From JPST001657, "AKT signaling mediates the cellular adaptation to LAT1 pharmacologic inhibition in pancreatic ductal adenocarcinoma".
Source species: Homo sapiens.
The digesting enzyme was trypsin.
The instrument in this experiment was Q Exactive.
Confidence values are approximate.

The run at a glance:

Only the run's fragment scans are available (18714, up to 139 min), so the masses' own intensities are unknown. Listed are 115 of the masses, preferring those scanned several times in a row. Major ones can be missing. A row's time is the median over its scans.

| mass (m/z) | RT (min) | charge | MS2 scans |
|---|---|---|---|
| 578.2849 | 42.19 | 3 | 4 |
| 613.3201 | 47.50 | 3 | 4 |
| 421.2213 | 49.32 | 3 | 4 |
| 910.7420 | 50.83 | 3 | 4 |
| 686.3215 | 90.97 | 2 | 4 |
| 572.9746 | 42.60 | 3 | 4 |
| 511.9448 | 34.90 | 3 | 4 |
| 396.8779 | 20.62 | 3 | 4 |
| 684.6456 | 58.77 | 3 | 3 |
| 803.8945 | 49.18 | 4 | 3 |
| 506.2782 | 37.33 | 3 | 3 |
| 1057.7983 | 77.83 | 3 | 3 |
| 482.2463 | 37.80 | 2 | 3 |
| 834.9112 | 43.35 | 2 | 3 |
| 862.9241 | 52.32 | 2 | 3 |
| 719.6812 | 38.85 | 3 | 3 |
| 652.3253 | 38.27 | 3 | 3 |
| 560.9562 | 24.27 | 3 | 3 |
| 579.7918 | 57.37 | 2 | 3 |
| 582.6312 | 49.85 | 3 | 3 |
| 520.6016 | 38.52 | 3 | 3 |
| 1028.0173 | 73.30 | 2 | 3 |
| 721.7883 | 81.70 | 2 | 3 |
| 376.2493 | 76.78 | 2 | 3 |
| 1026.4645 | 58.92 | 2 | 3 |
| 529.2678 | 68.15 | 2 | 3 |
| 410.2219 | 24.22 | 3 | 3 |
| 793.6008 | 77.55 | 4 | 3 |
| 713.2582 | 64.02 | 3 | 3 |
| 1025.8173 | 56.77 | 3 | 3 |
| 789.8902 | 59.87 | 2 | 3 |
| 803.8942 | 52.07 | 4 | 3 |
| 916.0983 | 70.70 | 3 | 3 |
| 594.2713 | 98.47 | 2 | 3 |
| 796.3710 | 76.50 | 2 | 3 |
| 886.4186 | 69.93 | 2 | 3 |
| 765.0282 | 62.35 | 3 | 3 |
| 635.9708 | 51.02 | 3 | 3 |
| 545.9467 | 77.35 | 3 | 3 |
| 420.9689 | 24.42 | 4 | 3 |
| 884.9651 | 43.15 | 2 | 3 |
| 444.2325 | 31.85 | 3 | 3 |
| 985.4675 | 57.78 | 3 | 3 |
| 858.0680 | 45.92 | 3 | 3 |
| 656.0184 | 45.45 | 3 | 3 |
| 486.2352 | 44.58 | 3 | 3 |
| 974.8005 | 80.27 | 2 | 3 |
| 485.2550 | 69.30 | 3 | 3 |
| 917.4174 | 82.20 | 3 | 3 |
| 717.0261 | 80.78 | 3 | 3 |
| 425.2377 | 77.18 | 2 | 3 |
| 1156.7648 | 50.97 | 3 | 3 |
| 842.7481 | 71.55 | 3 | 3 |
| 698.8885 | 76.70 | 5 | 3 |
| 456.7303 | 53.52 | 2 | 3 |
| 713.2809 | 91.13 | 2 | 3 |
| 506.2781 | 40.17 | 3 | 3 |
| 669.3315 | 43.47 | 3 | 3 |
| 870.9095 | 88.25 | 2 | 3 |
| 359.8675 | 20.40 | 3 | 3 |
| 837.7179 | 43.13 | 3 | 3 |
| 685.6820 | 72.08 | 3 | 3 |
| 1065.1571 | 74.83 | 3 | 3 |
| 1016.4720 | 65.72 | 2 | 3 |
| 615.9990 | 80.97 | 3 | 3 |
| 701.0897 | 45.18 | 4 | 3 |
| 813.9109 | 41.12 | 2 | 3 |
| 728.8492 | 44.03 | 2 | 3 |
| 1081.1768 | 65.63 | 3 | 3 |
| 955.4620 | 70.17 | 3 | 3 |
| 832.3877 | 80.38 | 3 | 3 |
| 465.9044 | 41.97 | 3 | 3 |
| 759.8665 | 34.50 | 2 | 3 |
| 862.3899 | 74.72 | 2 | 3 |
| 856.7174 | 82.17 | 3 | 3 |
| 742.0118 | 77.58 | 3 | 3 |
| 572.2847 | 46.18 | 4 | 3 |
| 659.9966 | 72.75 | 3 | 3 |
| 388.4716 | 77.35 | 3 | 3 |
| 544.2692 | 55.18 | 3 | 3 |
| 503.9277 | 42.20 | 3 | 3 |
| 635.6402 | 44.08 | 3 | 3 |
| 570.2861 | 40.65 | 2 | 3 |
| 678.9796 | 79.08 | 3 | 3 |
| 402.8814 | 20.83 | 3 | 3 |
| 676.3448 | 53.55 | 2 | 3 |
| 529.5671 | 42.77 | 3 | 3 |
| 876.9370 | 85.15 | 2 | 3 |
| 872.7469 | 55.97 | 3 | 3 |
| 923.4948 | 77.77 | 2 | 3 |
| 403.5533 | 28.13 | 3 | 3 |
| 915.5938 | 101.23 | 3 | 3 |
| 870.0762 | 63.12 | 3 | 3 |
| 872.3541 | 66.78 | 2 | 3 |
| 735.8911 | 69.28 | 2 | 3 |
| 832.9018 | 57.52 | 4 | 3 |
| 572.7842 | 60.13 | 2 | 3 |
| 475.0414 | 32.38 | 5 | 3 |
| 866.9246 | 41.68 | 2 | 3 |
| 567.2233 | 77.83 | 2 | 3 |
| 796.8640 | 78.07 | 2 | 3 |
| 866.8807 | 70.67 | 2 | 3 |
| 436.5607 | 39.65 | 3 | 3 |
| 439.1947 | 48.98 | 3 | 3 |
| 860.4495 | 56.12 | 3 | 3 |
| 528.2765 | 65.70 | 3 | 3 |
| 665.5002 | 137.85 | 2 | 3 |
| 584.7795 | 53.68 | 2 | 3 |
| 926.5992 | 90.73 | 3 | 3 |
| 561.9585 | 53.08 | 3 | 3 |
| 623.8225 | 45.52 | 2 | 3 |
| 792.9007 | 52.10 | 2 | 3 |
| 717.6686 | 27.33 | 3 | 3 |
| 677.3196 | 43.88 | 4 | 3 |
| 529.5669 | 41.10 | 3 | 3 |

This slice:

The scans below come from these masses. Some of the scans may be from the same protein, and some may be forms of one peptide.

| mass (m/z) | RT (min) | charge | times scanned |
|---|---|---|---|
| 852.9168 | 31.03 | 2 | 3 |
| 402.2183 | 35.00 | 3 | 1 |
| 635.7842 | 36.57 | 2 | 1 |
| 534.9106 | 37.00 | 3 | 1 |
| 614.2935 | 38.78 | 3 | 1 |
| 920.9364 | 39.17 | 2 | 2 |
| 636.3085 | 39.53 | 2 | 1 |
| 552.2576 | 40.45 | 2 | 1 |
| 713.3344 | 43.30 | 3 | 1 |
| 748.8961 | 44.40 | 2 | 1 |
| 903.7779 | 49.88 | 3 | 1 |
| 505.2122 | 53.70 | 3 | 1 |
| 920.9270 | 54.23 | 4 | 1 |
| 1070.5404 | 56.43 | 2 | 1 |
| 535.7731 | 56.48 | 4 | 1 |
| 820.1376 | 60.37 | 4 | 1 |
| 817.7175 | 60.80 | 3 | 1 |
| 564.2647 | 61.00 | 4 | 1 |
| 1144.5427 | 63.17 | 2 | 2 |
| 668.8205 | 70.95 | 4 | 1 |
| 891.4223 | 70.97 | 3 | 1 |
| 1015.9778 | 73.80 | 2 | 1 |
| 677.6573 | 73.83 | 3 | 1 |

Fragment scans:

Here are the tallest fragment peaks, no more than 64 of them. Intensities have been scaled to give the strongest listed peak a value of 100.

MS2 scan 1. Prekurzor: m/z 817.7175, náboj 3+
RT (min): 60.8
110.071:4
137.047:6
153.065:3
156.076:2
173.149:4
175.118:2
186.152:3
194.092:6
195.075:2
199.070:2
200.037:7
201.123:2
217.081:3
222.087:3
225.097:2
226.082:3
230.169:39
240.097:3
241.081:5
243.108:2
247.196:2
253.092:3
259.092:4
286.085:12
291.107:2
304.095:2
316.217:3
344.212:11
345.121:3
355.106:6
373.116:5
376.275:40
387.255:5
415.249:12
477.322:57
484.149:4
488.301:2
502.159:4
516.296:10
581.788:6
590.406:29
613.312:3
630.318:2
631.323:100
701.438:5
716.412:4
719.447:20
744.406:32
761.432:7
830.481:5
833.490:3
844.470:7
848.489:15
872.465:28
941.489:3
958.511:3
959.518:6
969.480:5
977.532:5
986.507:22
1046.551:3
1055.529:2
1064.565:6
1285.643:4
Explained peaks: 199.070 = internal-TD-H2O | 217.081 = internal-TD | 230.169 = intact tag | 241.081 = internal-EE-H2O | 243.108 = internal-QN | 259.092 = internal-EE | 316.217 = a1 | 344.212 = b1 | 376.275 = y1 | 387.255 = a2 | 415.249 = b2 | 477.322 = y2 | 488.301 = a3 | 516.296 = b3 | 590.406 = y3 | 613.312 = b4-H2O | 631.323 = b4 | 701.438 = y4-H2O | 716.412 = a5 | 719.447 = y4 | 744.406 = b5 | 830.481 = y5-H2O | 844.470 = a6 | 848.489 = y5 | 872.465 = b6 | 958.511 = a7 | 959.518 = y6-H2O | 969.480 = b7-NH3 | 977.532 = y6 | 986.507 = b7 | 1046.551 = y7-H2O | 1055.529 = b8-H2O | 1064.565 = y7
Potential peptides:
#1 (+229.16)-NATDLQNSS(+79.97)M(+15.99)SEEELTK(+229.16) (low)
#2 (+229.16)-NATDLQNS(+79.97)SM(+15.99)SEEELTK(+229.16) (low)
Protein: Peroxisomal biogenesis factor 19 (PEX19, P40855)

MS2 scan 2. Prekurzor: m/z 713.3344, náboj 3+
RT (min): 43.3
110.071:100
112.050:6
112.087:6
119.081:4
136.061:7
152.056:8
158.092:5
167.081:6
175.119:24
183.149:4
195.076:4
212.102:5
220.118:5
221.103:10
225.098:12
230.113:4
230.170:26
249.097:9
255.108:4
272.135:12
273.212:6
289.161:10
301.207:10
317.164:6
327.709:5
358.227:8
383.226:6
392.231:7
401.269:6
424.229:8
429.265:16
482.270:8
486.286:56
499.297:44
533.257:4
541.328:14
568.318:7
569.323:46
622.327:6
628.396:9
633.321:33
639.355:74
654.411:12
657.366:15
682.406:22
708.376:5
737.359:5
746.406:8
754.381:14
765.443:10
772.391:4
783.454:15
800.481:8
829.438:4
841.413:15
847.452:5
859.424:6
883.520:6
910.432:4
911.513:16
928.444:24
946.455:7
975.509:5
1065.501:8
Explained peaks: no assignments
Potential peptides: unidentified

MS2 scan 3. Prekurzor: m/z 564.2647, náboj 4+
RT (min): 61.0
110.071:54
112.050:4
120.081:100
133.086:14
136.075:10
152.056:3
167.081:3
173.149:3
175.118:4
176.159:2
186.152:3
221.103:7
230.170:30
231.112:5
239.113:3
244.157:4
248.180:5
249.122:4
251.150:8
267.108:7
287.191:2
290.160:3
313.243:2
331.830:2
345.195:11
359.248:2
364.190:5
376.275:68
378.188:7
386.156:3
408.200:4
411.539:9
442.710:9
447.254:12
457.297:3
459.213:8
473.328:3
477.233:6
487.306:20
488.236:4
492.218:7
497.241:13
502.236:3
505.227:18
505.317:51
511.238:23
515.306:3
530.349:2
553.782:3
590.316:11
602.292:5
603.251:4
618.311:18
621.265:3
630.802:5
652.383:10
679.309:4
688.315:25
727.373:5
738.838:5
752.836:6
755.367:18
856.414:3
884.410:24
Explained peaks: 110.071 = imm. H | 120.081 = imm. F | 230.170 = intact tag | 239.113 = internal-HE-CO | 244.157 = y2-H2O²⁺ | 251.150 = internal-IH | 267.108 = internal-HE | 345.195 = b1 | 359.248 = y1-NH3 | 376.275 = y1 | 378.188 = b4²⁺ | 442.710 = b5²⁺ | 477.233 = a2 | 487.306 = y2-H2O | 502.236 = b6-H2O²⁺ | 505.227 = b2 | 505.317 = y2 | 511.238 = b6²⁺ | 590.316 = a3 | 602.292 = b8-H3PO4²⁺ | 618.311 = b3 | 630.802 = b9-H3PO4²⁺ | 652.383 = y3 | 688.315 = b10-H3PO4²⁺ | 727.373 = a4 | 752.836 = b11-H3PO4²⁺ | 755.367 = b4 | 856.414 = a5 | 884.410 = b5
Potential peptides:
#1 (+229.16)-DC(+57.02)IHEHLS(+79.97)GDEFEK(+229.16) (fairly high)
Protein: Transcription factor E2F8 (E2F8, A0AVK6)

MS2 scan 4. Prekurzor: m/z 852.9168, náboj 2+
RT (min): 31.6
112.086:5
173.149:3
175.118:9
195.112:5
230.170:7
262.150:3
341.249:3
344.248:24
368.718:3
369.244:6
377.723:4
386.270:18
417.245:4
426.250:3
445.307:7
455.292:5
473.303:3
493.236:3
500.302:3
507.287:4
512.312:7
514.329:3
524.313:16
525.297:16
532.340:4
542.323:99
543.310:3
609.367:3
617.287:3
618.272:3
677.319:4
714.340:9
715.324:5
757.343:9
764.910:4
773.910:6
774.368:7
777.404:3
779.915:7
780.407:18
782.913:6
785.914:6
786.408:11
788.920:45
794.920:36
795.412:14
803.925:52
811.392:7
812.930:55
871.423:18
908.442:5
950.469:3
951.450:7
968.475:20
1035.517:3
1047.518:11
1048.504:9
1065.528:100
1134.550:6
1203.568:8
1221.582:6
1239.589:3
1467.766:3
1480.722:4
Explained peaks: 112.086 = imm. R-NH3 | 175.118 = y1 | 195.112 = internal-PP | 230.170 = intact tag | 262.150 = y2 | 386.270 = b1 | 445.307 = a2 | 455.292 = b2-H2O | 473.303 = b2 | 493.236 = y5 | 542.323 = b3-H3PO4 | 677.319 = y7 | 757.343 = y8-NH3 | 774.368 = y8 | 803.925 = prec-H3PO4²⁺ | 871.423 = y9 | 950.469 = y10-H2O | 951.450 = y10-NH3 | 968.475 = y10 | 1047.518 = y11-H2O | 1048.504 = y11-NH3 | 1065.528 = y11 | 1134.550 = y12-H3PO4 | 1221.582 = y13-H3PO4
Potential peptides:
#1 (+229.16)-RSS(+79.97)PPPPPSGSSSR (high)
Protein: Zinc finger protein 318 (ZNF318, Q5VUA4)

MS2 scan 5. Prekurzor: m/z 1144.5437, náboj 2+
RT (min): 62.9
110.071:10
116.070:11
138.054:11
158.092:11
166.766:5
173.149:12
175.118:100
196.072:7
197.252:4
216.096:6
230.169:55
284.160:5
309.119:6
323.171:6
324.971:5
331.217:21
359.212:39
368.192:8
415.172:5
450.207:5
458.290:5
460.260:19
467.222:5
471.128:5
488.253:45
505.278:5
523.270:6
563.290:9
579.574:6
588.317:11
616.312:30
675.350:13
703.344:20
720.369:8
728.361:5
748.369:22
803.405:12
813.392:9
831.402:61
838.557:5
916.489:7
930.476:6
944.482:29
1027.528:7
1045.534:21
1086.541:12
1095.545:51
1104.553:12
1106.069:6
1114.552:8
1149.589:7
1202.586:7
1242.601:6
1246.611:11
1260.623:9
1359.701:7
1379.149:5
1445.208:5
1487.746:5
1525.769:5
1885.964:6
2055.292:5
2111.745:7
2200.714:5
Explained peaks: no assignments
Potential peptides: no reliable match

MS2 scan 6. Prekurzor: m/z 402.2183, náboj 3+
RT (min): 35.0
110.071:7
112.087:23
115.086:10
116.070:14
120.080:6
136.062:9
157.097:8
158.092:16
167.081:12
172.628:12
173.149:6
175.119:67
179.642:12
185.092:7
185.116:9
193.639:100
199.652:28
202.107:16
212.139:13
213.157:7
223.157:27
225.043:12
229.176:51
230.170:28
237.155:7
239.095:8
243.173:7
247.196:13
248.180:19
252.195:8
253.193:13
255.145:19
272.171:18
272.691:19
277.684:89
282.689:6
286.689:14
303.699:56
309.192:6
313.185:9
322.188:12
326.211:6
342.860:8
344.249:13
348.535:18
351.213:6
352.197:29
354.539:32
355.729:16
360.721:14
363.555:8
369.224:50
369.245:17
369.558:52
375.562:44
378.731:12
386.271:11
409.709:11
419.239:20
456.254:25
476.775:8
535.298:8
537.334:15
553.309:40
Explained peaks: 112.087 = imm. R-NH3 | 157.097 = internal-PS-CO | 158.092 = y1-NH3 | 167.081 = internal-PS-H2O | 175.119 = y1 | 185.092 = internal-PS | 185.116 = y3²⁺ | 193.639 = b1²⁺ | 230.170 = intact tag | 243.173 = b2²⁺ | 255.145 = y2-NH3 | 272.171 = y2 | 277.684 = b3-H3PO4²⁺ | 326.211 = b4-H3PO4²⁺ | 351.213 = y3-H2O | 352.197 = y3-NH3 | 369.224 = y3 | 369.558 = prec-H3PO4³⁺ | 386.271 = b1 | 409.709 = b5-H2O²⁺ | 456.254 = y4 | 535.298 = y5-H2O | 553.309 = y5
Potential peptides:
#1 (+229.16)-RVS(+79.97)PSPPR (high)
Protein: Zinc finger protein 318 (ZNF318, Q5VUA4)

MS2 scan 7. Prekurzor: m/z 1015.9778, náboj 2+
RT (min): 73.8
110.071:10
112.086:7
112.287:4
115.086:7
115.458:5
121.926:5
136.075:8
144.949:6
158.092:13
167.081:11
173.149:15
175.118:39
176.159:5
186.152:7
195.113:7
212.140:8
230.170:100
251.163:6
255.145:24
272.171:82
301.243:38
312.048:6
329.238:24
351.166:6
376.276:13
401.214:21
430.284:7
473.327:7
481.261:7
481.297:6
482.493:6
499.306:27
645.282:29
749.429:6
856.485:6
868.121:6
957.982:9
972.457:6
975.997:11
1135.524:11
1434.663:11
Explained peaks: 112.086 = imm. R-NH3 | 136.075 = imm. Y | 158.092 = y1-NH3 | 175.118 = y1 | 230.170 = intact tag | 255.145 = y2-NH3 | 272.171 = y2 | 301.243 = a1 | 329.238 = b1 | 401.214 = y3 | 430.284 = b2 | 499.306 = b3-H3PO4 | 645.282 = y5 | 972.457 = y8 | 1135.524 = y9 | 1434.663 = y12
Potential peptides:
#1 (+229.16)-VTS(+79.97)PTTYVLDEDEPR (fairly high)
Protein: Cytosolic carboxypeptidase 1 (AGTPBP1, Q9UPW5)

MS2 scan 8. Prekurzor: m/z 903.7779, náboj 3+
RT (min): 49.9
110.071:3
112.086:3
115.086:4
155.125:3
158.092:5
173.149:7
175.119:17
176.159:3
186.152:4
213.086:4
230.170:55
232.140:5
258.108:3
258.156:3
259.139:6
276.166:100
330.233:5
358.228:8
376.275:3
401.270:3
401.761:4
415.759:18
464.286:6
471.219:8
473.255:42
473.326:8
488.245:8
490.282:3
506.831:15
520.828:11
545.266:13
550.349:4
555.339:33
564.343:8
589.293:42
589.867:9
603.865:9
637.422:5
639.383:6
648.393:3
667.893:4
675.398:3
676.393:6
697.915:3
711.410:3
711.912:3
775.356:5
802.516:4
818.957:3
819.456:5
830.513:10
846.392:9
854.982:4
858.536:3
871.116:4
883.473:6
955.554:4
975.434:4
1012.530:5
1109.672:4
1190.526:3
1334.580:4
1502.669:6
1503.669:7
Explained peaks: 112.086 = imm. R-NH3 | 158.092 = y1-NH3 | 175.119 = y1 | 213.086 = internal-PD | 230.170 = intact tag | 258.108 = internal-QE | 258.156 = y2-H2O | 259.139 = y2-NH3 | 276.166 = y2 | 330.233 = a1 | 358.228 = b1 | 415.759 = b3²⁺ | 464.286 = b4²⁺ | 471.219 = y4-NH3 | 473.255 = b2 | 488.245 = y4 | 520.828 = b5²⁺ | 555.339 = b6-H3PO4²⁺ | 589.293 = y5 | 603.865 = b7-H3PO4²⁺ | 639.383 = b8-H3PO4²⁺ | 667.893 = b9-H3PO4²⁺ | 711.410 = b10-H3PO4²⁺ | 711.912 = b10-H3PO4²⁺ M+1 | 775.356 = y7 | 802.516 = a3 | 818.957 = b12-H3PO4²⁺ | 819.456 = b12-H3PO4²⁺ M+1 | 830.513 = b3 | 846.392 = y8 | 871.116 = prec-H3PO4³⁺ | 883.473 = b13-H3PO4²⁺ | 975.434 = y9 | 1109.672 = b6-H3PO4 | 1190.526 = y11 | 1334.580 = y13 | 1502.669 = y15 | 1503.669 = y15 M+1
Potential peptides:
#1 (+229.16)-QDK(+229.16)PLS(+79.97)PAGSSQEAADTPDTR (high)
Protein: Probable splicing factor YJU2B (YJU2B, P13994)

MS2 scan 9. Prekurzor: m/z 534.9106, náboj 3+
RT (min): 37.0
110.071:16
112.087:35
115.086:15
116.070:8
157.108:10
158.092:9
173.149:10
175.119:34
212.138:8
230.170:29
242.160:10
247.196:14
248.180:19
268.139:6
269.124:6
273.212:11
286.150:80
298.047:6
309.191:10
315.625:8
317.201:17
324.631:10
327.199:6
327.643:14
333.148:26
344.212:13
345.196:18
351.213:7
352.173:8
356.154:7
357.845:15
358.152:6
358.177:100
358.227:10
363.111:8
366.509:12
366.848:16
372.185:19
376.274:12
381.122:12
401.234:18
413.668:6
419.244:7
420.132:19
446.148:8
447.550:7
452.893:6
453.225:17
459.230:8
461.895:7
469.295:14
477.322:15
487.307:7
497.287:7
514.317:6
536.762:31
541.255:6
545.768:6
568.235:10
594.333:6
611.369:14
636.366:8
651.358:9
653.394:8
Explained peaks: no assignments
Potential peptides: no peptide assigned

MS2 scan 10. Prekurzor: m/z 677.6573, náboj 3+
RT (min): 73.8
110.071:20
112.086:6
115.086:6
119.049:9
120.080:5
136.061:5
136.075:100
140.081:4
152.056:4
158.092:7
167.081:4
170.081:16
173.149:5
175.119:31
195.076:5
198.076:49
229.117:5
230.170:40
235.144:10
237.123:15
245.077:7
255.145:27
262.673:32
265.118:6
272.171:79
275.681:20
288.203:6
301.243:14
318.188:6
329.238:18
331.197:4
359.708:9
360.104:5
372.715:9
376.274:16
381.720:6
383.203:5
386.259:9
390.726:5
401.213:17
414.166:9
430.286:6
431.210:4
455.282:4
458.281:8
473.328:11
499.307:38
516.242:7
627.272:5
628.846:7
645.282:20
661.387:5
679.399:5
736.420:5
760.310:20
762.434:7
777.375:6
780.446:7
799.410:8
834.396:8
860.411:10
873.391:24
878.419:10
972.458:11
The same neutral mass as scan 7, in a different charge state and at about the same time. Shared peaks include that scan's b1, b2, y1, y2, y3, y5 and y8.
Explained peaks: 112.086 = imm. R-NH3 | 136.075 = imm. Y | 158.092 = y1-NH3 | 175.119 = y1 | 229.117 = internal-LD | 230.170 = intact tag | 237.123 = internal-TY-CO | 245.077 = internal-DE | 255.145 = y2-NH3 | 265.118 = internal-TY | 272.171 = y2 | 301.243 = a1 | 329.238 = b1 | 360.104 = internal-DED | 383.203 = y3-H2O | 401.213 = y3 | 430.286 = b2 | 499.307 = b3-H3PO4 | 516.242 = y4 | 627.272 = y5-H2O | 645.282 = y5 | 760.310 = y6 | 777.375 = b5-H2O | 873.391 = y7 | 878.419 = b6-H2O | 972.458 = y8
Potential peptides:
#1 (+229.16)-VTS(+79.97)PTTYVLDEDEPR (fairly high)
Protein: Cytosolic carboxypeptidase 1 (AGTPBP1, Q9UPW5)

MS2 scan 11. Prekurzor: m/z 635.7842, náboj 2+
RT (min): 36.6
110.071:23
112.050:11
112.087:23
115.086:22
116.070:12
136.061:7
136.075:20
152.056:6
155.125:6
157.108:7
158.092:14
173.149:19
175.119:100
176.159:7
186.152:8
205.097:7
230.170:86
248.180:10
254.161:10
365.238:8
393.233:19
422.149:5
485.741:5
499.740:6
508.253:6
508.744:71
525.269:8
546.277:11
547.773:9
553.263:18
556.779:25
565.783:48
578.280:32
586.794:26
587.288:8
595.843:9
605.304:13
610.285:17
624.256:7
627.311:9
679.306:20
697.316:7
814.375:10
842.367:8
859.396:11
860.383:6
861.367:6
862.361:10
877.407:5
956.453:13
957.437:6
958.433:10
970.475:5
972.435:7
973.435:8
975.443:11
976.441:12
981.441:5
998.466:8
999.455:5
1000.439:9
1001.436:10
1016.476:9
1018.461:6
Explained peaks: 112.087 = imm. R-NH3 | 136.075 = imm. Y | 157.108 = y1-H2O | 158.092 = y1-NH3 | 175.119 = y1 | 230.170 = intact tag | 365.238 = a1 | 393.233 = b1 | 499.740 = b6-H3PO4²⁺ | 525.269 = a2 | 553.263 = b2 | 586.794 = prec-H3PO4²⁺ | 610.285 = b3 | 679.306 = b4-H3PO4 | 842.367 = b5-H3PO4 | 998.466 = b6-H3PO4
Potential peptides:
#1 (+229.16)-YC(+57.02)GS(+79.97)YRR (high)
Protein: Dual specificity protein kinase CLK2 (CLK2, P49760)

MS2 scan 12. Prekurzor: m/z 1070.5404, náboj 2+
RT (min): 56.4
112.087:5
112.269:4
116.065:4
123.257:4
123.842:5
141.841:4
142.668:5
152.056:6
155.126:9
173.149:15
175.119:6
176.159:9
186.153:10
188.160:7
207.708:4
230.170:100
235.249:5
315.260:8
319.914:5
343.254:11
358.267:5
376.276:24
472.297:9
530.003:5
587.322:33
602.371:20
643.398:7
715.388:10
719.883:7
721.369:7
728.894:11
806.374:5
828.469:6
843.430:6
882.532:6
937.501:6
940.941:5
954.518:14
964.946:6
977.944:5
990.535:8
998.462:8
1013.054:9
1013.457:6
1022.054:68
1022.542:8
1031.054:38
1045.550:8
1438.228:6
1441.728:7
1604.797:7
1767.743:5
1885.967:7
Explained peaks: 112.087 = imm. R-NH3 | 230.170 = intact tag | 315.260 = a1 | 343.254 = b1 | 358.267 = y1-H2O | 376.276 = y1 | 472.297 = b2 | 587.322 = b3 | 602.371 = y3 | 715.388 = b4 | 828.469 = b5
Potential peptides:
#1 (+229.16)-LEDQLSEGRNS(+79.97)PEK(+229.16) (medium)
#2 (+229.16)-LEDQLS(+79.97)EGRNSPEK(+229.16) (very low)
Protein: Zinc finger protein 318 (ZNF318, Q5VUA4)

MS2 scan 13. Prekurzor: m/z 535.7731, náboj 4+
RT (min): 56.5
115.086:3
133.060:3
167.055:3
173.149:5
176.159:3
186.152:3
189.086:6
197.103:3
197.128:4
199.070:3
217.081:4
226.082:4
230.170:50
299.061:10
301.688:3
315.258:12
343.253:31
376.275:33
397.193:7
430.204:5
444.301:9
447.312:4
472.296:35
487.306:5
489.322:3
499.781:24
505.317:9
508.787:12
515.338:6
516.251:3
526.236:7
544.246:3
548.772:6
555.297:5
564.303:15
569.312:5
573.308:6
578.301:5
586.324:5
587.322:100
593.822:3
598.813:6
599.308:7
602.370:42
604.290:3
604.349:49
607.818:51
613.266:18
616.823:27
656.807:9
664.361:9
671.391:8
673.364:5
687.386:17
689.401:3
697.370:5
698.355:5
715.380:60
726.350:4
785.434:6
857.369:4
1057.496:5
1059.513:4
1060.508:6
Explained peaks: 189.086 = internal-SE-CO | 199.070 = internal-SE-H2O | 217.081 = internal-SE | 230.170 = intact tag | 301.688 = y3²⁺ | 315.258 = a1 | 343.253 = b1 | 376.275 = y1 | 430.204 = internal-SEGR | 444.301 = a2 | 472.296 = b2 | 487.306 = y2-H2O | 499.781 = y7-H3PO4²⁺ | 505.317 = y2 | 548.772 = y7²⁺ | 564.303 = y8-H3PO4²⁺ | 569.312 = b3-H2O | 587.322 = b3 | 602.370 = y3 | 604.290 = y8-H2O²⁺ | 607.818 = y9-H3PO4²⁺ | 656.807 = y9²⁺ | 664.361 = y10-H3PO4²⁺ | 671.391 = y4-H3PO4 | 687.386 = a4 | 697.370 = b4-H2O | 698.355 = b4-NH3 | 715.380 = b4 | 785.434 = y5-H3PO4
Potential peptides:
#1 (+229.16)-LEDQLSEGRNS(+79.97)PEK(+229.16) (fairly high)
#2 (+229.16)-LEDQLS(+79.97)EGRNSPEK(+229.16) (very low)
Protein: Zinc finger protein 318 (ZNF318, Q5VUA4)

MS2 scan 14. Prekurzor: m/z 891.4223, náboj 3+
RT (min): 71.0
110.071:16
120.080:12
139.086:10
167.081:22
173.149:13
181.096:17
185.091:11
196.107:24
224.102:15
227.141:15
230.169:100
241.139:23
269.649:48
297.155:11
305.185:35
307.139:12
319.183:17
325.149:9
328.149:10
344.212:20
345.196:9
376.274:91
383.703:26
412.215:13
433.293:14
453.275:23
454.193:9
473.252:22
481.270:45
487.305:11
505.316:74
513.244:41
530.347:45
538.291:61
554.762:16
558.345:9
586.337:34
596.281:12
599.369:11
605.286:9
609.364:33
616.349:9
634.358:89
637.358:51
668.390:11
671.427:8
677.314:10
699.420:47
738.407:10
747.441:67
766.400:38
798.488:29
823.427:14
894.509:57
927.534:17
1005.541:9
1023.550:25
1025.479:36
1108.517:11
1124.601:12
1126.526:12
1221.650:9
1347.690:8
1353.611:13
Explained peaks: 230.169 = intact tag | 345.196 = b1 | 376.274 = y1 | 433.293 = y2 | 473.252 = b2 | 530.347 = y3 | 558.345 = a3 | 586.337 = b3 | 599.369 = y4-H3PO4 | 671.427 = a4 | 699.420 = b4 | 798.488 = b5 | 927.534 = b6
Potential peptides:
#1 (+229.16)-DQLLVESC(+57.02)DNEELNSS(+79.97)PGK(+229.16) (fairly high)
#2 (+229.16)-DQLLVESC(+57.02)DNEELNS(+79.97)SPGK(+229.16) (very low)
Protein: Rho guanine nucleotide exchange factor 26 (ARHGEF26, Q96DR7)

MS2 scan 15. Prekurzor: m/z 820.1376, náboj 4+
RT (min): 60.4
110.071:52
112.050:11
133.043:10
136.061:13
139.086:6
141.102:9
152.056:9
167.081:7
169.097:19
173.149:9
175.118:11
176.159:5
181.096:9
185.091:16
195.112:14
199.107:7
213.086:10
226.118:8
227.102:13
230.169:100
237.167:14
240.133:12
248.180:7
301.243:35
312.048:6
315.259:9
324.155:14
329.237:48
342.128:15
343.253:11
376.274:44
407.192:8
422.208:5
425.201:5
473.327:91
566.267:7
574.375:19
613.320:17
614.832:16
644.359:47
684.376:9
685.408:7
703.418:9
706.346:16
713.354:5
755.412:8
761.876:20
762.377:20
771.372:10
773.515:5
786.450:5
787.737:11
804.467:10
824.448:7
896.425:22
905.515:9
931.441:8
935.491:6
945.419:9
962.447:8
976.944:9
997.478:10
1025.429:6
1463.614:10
Explained peaks: 133.043 = imm. C(cam) | 230.169 = intact tag | 237.167 = y2²⁺ | 301.243 = a1 | 324.155 = internal-PPE | 329.237 = b1 | 376.274 = y1 | 425.201 = internal-PPET | 473.327 = y2 | 574.375 = y3 | 613.320 = b9²⁺ | 614.832 = y9²⁺ | 684.376 = b4 | 685.408 = y4-H2O | 703.418 = y4 | 755.412 = b5 | 761.876 = b12-H3PO4²⁺ | 762.377 = b12-H3PO4²⁺ M+1 | 786.450 = y5-H2O | 804.467 = y5 | 896.425 = b15-H3PO4²⁺ | 905.515 = y6 | 945.419 = b15²⁺ | 1025.429 = b16²⁺
Potential peptides:
#1 (+229.16)-VPEEAAQDRPMS(+79.97)PGDC(+57.02)PPETTETPK(+229.16) (high)
Protein: Probable splicing factor YJU2B (YJU2B, P13994)

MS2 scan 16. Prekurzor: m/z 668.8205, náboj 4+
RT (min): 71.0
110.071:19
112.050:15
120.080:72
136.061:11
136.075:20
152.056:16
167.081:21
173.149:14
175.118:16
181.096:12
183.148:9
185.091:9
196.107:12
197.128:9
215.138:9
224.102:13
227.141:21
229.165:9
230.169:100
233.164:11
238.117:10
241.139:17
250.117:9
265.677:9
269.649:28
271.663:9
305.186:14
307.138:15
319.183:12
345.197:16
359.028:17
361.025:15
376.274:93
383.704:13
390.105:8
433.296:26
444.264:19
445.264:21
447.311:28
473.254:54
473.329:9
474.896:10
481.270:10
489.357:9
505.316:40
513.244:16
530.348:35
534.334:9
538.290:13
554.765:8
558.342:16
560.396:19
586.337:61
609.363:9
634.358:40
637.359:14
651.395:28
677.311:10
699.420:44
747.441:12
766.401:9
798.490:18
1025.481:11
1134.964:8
Explained peaks: 230.169 = intact tag | 265.677 = y3²⁺ | 345.197 = b1 | 376.274 = y1 | 390.105 = internal-C(+57.02)DN | 433.296 = y2 | 445.264 = a2 | 473.254 = b2 | 530.348 = y3 | 558.342 = a3 | 586.337 = b3 | 699.420 = b4 | 798.490 = b5
Potential peptides:
#1 (+229.16)-DQLLVESC(+57.02)DNEELNSS(+79.97)PGK(+229.16) (very low)
#2 (+229.16)-DQLLVES(+79.97)C(+57.02)DNEELNSSPGK(+229.16) (very low)
#3 (+229.16)-DQLLVESC(+57.02)DNEELNS(+79.97)SPGK(+229.16) (very low)
Protein: Rho guanine nucleotide exchange factor 26 (ARHGEF26, Q96DR7)

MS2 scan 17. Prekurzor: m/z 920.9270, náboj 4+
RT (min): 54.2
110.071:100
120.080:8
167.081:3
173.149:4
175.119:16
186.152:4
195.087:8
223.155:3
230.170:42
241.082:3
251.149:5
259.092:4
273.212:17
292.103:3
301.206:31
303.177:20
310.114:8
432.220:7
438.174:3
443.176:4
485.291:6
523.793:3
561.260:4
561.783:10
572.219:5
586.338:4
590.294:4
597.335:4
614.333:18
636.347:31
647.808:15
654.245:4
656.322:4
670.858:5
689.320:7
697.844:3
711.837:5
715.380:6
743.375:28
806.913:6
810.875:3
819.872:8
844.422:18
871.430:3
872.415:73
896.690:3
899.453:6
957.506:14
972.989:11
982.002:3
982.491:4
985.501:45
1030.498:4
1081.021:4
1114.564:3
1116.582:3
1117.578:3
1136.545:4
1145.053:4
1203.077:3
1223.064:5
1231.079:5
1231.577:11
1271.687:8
Explained peaks: 110.071 = imm. H | 120.080 = imm. F | 175.119 = y1 | 195.087 = internal-HG | 223.155 = internal-LH-CO | 230.170 = intact tag | 241.082 = internal-EE-H2O | 251.149 = internal-LH | 259.092 = internal-EE | 273.212 = a1 | 301.206 = b1 | 303.177 = y2 | 310.114 = internal-HGD | 432.220 = y3 | 438.174 = internal-HGDQ | 443.176 = internal-PSEE | 485.291 = b3 | 523.793 = y6²⁺ | 561.260 = y4 | 561.783 = b8²⁺ | 572.219 = internal-PSEEE | 586.338 = a4 | 590.294 = b9²⁺ | 614.333 = b4 | 636.347 = y8²⁺ | 647.808 = b10²⁺ | 670.858 = y9-H3PO4²⁺ | 689.320 = y5 | 711.837 = b11²⁺ | 715.380 = a5 | 743.375 = b5 | 806.913 = y12-H3PO4²⁺ | 810.875 = b13-H2O²⁺ | 819.872 = b13²⁺ | 844.422 = a6 | 872.415 = b6 | 899.453 = y14-H3PO4²⁺ | 957.506 = a7 | 972.989 = y15-H3PO4²⁺ | 985.501 = b7 | 1030.498 = y16-H3PO4²⁺ | 1081.021 = y17-H3PO4²⁺ | 1145.053 = y18-H3PO4²⁺ | 1231.079 = y20-H3PO4²⁺ | 1231.577 = y20-H3PO4²⁺ M+1 | 1271.687 = y8
Potential peptides:
#1 (+229.16)-APSEEELHGDQTDFGQGSQS(+79.97)PQK(+229.16)QEEQR (fairly high)
Protein: Protein phosphatase Slingshot homolog 3 (SSH3, Q8TE77)

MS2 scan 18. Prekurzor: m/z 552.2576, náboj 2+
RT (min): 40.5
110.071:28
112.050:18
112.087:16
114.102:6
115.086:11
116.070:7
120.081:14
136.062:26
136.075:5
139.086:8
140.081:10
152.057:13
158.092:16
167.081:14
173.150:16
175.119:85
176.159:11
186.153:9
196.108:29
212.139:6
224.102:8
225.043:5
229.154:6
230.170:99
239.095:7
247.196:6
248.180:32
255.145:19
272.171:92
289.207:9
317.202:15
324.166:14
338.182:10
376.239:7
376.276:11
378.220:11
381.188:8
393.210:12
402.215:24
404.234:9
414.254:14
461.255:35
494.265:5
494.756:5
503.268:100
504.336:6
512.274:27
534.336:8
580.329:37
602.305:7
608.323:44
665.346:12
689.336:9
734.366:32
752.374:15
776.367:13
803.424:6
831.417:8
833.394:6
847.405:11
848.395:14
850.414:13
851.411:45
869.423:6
Explained peaks: 112.087 = imm. R-NH3 | 120.081 = imm. F | 158.092 = y1-NH3 | 175.119 = y1 | 230.170 = intact tag | 255.145 = y2-NH3 | 272.171 = y2 | 289.207 = a1 | 317.202 = b1 | 376.239 = a2 | 404.234 = b2 | 461.255 = b3 | 503.268 = prec-H3PO4²⁺ | 580.329 = a4 | 602.305 = y6-H3PO4 | 608.323 = b4 | 665.346 = b5 | 689.336 = y7-H3PO4 | 734.366 = b6-H3PO4 | 831.417 = b7-H3PO4
Potential peptides:
#1 (+229.16)-SSGFGS(+79.97)PR (high)
Protein: Pleckstrin homology domain-containing family G member 3 (PLEKHG3, A1L390)

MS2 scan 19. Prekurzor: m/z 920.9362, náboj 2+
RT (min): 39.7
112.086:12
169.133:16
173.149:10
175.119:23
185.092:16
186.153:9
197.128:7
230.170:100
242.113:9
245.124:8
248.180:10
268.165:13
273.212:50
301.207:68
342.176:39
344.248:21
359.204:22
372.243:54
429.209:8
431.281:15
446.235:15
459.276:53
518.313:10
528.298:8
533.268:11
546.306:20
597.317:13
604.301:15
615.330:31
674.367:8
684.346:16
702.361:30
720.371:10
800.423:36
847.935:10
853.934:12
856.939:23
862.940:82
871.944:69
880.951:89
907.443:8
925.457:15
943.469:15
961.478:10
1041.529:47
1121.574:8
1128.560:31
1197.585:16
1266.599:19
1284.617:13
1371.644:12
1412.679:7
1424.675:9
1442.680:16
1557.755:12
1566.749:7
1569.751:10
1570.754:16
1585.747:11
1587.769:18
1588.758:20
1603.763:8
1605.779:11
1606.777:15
Explained peaks: 112.086 = imm. R-NH3 | 169.133 = internal-PV-CO | 175.119 = y1 | 185.092 = internal-SP | 197.128 = internal-PV | 230.170 = intact tag | 242.113 = internal-SPG | 245.124 = y2-NH3 | 268.165 = internal-PVA | 273.212 = a1 | 301.207 = b1 | 342.176 = y3-NH3 | 344.248 = a2 | 359.204 = y3 | 372.243 = b2 | 429.209 = y4-NH3 | 431.281 = a3 | 446.235 = y4 | 459.276 = b3 | 518.313 = a4 | 528.298 = b4-H2O | 533.268 = y5 | 546.306 = b4 | 604.301 = y6 | 615.330 = b5-H3PO4 | 702.361 = b6-H3PO4 | 800.423 = y8 | 871.944 = prec-H3PO4²⁺ | 943.469 = b9-H3PO4 | 1041.529 = y11 | 1128.560 = y12 | 1197.585 = y13-H3PO4 | 1284.617 = y14-H3PO4 | 1371.644 = y15-H3PO4 | 1442.680 = y16-H3PO4
Potential peptides:
#1 (+229.16)-AASSS(+79.97)SPGSPVASSPSR (medium)
#2 (+229.16)-AASSSS(+79.97)PGSPVASSPSR (very low)
Protein: Golgi-specific brefeldin A-resistance guanine nucleotide exchange factor 1 (GBF1, Q92538)

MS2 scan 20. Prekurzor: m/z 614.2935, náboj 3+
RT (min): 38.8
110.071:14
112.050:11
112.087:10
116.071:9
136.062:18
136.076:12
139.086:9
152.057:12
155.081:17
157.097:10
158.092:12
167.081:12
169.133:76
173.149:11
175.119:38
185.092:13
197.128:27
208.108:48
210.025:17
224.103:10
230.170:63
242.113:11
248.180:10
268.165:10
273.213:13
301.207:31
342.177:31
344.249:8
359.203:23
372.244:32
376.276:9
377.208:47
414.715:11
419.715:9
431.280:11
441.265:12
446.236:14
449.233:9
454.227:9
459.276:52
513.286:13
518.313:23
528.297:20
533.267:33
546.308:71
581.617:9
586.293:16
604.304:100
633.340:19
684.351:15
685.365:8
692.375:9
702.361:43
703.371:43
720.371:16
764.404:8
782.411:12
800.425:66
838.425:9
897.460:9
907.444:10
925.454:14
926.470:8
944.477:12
Explained peaks: 112.087 = imm. R-NH3 | 155.081 = internal-PG | 157.097 = internal-SP-CO | 158.092 = y1-NH3 | 167.081 = internal-SP-H2O | 169.133 = internal-PV-CO | 175.119 = y1 | 185.092 = internal-SP | 197.128 = internal-PV | 224.103 = internal-SPG-H2O | 230.170 = intact tag | 242.113 = internal-SPG | 268.165 = internal-PVA | 273.213 = a1 | 301.207 = b1 | 342.177 = y3-NH3 | 344.249 = a2 | 359.203 = y3 | 372.244 = b2 | 431.280 = a3 | 441.265 = b3-H2O | 446.236 = y4 | 459.276 = b3 | 518.313 = a4 | 528.297 = b4-H2O | 533.267 = y5 | 546.308 = b4 | 586.293 = y6-H2O | 604.304 = y6 | 633.340 = b5 | 685.365 = y7-H2O | 692.375 = a6 | 702.361 = b6-H2O | 703.371 = y7 | 720.371 = b6 | 782.411 = y8-H2O | 800.425 = y8 | 926.470 = y10-H3PO4
Potential peptides:
#1 (+229.16)-AASSSSPGS(+79.97)PVASSPSR (fairly high)
#2 (+229.16)-AASSSS(+79.97)PGSPVASSPSR (very low)
Protein: Golgi-specific brefeldin A-resistance guanine nucleotide exchange factor 1 (GBF1, Q92538)

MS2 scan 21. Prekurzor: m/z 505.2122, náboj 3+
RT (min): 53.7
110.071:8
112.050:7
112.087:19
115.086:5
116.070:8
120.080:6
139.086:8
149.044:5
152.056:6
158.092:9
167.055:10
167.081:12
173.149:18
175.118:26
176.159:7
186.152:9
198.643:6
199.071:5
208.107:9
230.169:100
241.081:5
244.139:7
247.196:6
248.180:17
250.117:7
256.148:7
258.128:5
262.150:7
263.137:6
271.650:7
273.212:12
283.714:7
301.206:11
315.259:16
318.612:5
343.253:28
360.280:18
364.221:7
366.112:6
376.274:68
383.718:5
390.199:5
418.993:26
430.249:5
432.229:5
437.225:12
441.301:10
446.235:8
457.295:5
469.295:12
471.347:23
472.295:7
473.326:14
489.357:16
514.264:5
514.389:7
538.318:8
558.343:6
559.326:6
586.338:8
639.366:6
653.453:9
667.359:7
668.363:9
Explained peaks: no assignments
Potential peptides: unidentified

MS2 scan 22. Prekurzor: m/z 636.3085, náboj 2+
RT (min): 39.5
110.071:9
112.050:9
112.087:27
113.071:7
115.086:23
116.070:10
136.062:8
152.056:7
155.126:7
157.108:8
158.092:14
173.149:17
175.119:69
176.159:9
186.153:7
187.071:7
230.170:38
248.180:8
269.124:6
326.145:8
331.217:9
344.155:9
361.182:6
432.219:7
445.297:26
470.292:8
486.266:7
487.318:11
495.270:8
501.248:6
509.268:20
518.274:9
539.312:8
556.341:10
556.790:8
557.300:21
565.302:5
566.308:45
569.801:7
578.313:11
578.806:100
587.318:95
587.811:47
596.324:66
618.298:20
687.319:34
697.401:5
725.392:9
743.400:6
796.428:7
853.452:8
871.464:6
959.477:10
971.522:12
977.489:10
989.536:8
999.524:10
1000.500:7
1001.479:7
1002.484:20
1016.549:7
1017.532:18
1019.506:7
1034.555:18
Explained peaks: 112.087 = imm. R-NH3 | 157.108 = y1-H2O | 158.092 = y1-NH3 | 175.119 = y1 | 230.170 = intact tag | 331.217 = b1 | 344.155 = y3-NH3 | 361.182 = y3 | 432.219 = y4 | 470.292 = b2-NH3 | 487.318 = b2 | 556.341 = b3-H3PO4 | 587.318 = prec-H3PO4²⁺ | 618.298 = y5 | 687.319 = y6-H3PO4 | 999.524 = b7-H3PO4
Potential peptides:
#1 (+229.16)-TRS(+79.97)WAGER (high)
Protein: M-phase inducer phosphatase 2 (CDC25B, P30305)

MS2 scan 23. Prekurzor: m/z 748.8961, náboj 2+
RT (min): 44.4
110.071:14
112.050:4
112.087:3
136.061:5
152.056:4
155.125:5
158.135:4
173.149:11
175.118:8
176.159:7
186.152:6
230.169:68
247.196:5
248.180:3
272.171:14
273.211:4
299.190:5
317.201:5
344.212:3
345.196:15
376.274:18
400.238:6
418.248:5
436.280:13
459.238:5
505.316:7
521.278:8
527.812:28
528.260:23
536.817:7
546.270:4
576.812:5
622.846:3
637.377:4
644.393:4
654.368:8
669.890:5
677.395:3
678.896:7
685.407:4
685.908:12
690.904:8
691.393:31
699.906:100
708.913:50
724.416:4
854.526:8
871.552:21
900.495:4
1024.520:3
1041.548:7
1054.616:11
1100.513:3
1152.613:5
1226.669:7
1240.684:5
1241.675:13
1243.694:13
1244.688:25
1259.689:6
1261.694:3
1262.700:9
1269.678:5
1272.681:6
Explained peaks: 112.087 = imm. R-NH3 | 230.169 = intact tag | 317.201 = a1 | 345.196 = b1 | 376.274 = y1 | 436.280 = y5²⁺ | 459.238 = b2 | 505.316 = y2 | 527.812 = y7-H3PO4²⁺ | 528.260 = b3-H3PO4 | 644.393 = y3-NH3 | 699.906 = prec-H3PO4²⁺ | 854.526 = y5-NH3 | 871.552 = y5 | 1054.616 = y7-H3PO4
Potential peptides:
#1 (+229.16)-DNS(+79.97)PLREK(+229.16) (high)
Protein: Zinc finger protein 318 (ZNF318, Q5VUA4)

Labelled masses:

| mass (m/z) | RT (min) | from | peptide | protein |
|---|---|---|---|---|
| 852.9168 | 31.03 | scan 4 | (+229.16)-RSS(+79.97)PPPPPSGSSSR | ZNF318 |
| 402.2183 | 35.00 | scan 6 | (+229.16)-RVS(+79.97)PSPPR | ZNF318 |
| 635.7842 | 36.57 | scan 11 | (+229.16)-YC(+57.02)GS(+79.97)YRR | CLK2 |
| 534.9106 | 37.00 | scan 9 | no label | - |
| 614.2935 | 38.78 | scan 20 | (+229.16)-AASSSSPGS(+79.97)PVASSPSR (site uncertain) | GBF1 |
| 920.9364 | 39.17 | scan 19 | (+229.16)-AASSS(+79.97)SPGSPVASSPSR (site uncertain) | GBF1 |
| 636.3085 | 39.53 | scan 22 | (+229.16)-TRS(+79.97)WAGER | CDC25B |
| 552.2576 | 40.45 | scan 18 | (+229.16)-SSGFGS(+79.97)PR | PLEKHG3 |
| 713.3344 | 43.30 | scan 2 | no label | - |
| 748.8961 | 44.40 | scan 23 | (+229.16)-DNS(+79.97)PLREK(+229.16) | ZNF318 |
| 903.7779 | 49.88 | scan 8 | (+229.16)-QDK(+229.16)PLS(+79.97)PAGSSQEAADTPDTR | YJU2B |
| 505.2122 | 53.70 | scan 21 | no label | - |
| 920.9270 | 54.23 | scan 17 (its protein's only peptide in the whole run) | (+229.16)-APSEEELHGDQTDFGQGSQS(+79.97)PQK(+229.16)QEEQR | SSH3 (rests on one peptide) |
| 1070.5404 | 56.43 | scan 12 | (+229.16)-LEDQLSEGRNS(+79.97)PEK(+229.16) (site uncertain) | ZNF318 |
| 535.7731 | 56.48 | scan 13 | (+229.16)-LEDQLSEGRNS(+79.97)PEK(+229.16) (site uncertain) | ZNF318 |
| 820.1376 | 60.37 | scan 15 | (+229.16)-VPEEAAQDRPMS(+79.97)PGDC(+57.02)PPETTETPK(+229.16) | YJU2B |
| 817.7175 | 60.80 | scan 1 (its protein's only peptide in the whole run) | (+229.16)-NATDLQNSS(+79.97)M(+15.99)SEEELTK(+229.16) (site uncertain) | PEX19 (rests on one peptide) |
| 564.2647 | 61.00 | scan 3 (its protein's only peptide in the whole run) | (+229.16)-DC(+57.02)IHEHLS(+79.97)GDEFEK(+229.16) | E2F8 (rests on one peptide) |
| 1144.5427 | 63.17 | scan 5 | no label | - |
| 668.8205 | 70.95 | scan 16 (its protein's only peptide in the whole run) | (+229.16)-DQLLVESC(+57.02)DNEELNSS(+79.97)PGK(+229.16) (site uncertain) | ARHGEF26 (rests on one peptide) |
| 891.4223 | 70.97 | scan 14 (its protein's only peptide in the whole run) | (+229.16)-DQLLVESC(+57.02)DNEELNSS(+79.97)PGK(+229.16) (site uncertain) | ARHGEF26 (rests on one peptide) |
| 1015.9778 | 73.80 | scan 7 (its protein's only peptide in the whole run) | (+229.16)-VTS(+79.97)PTTYVLDEDEPR | AGTPBP1 (rests on one peptide) |
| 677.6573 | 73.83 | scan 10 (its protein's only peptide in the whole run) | (+229.16)-VTS(+79.97)PTTYVLDEDEPR | AGTPBP1 (rests on one peptide) |

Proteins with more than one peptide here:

- Scans 4, 6, 12, 13 and 23: 4 peptides of Zinc finger protein 318 (ZNF318, Q5VUA4). These scans cover residues 38-51, 77-84, 462-469 and 1233-1246 of its 2279 residues.
- Scans 8 and 15: 2 peptides of Probable splicing factor YJU2B (YJU2B, P13994). These scans cover residues 321-345 and 357-377 of its 396 residues.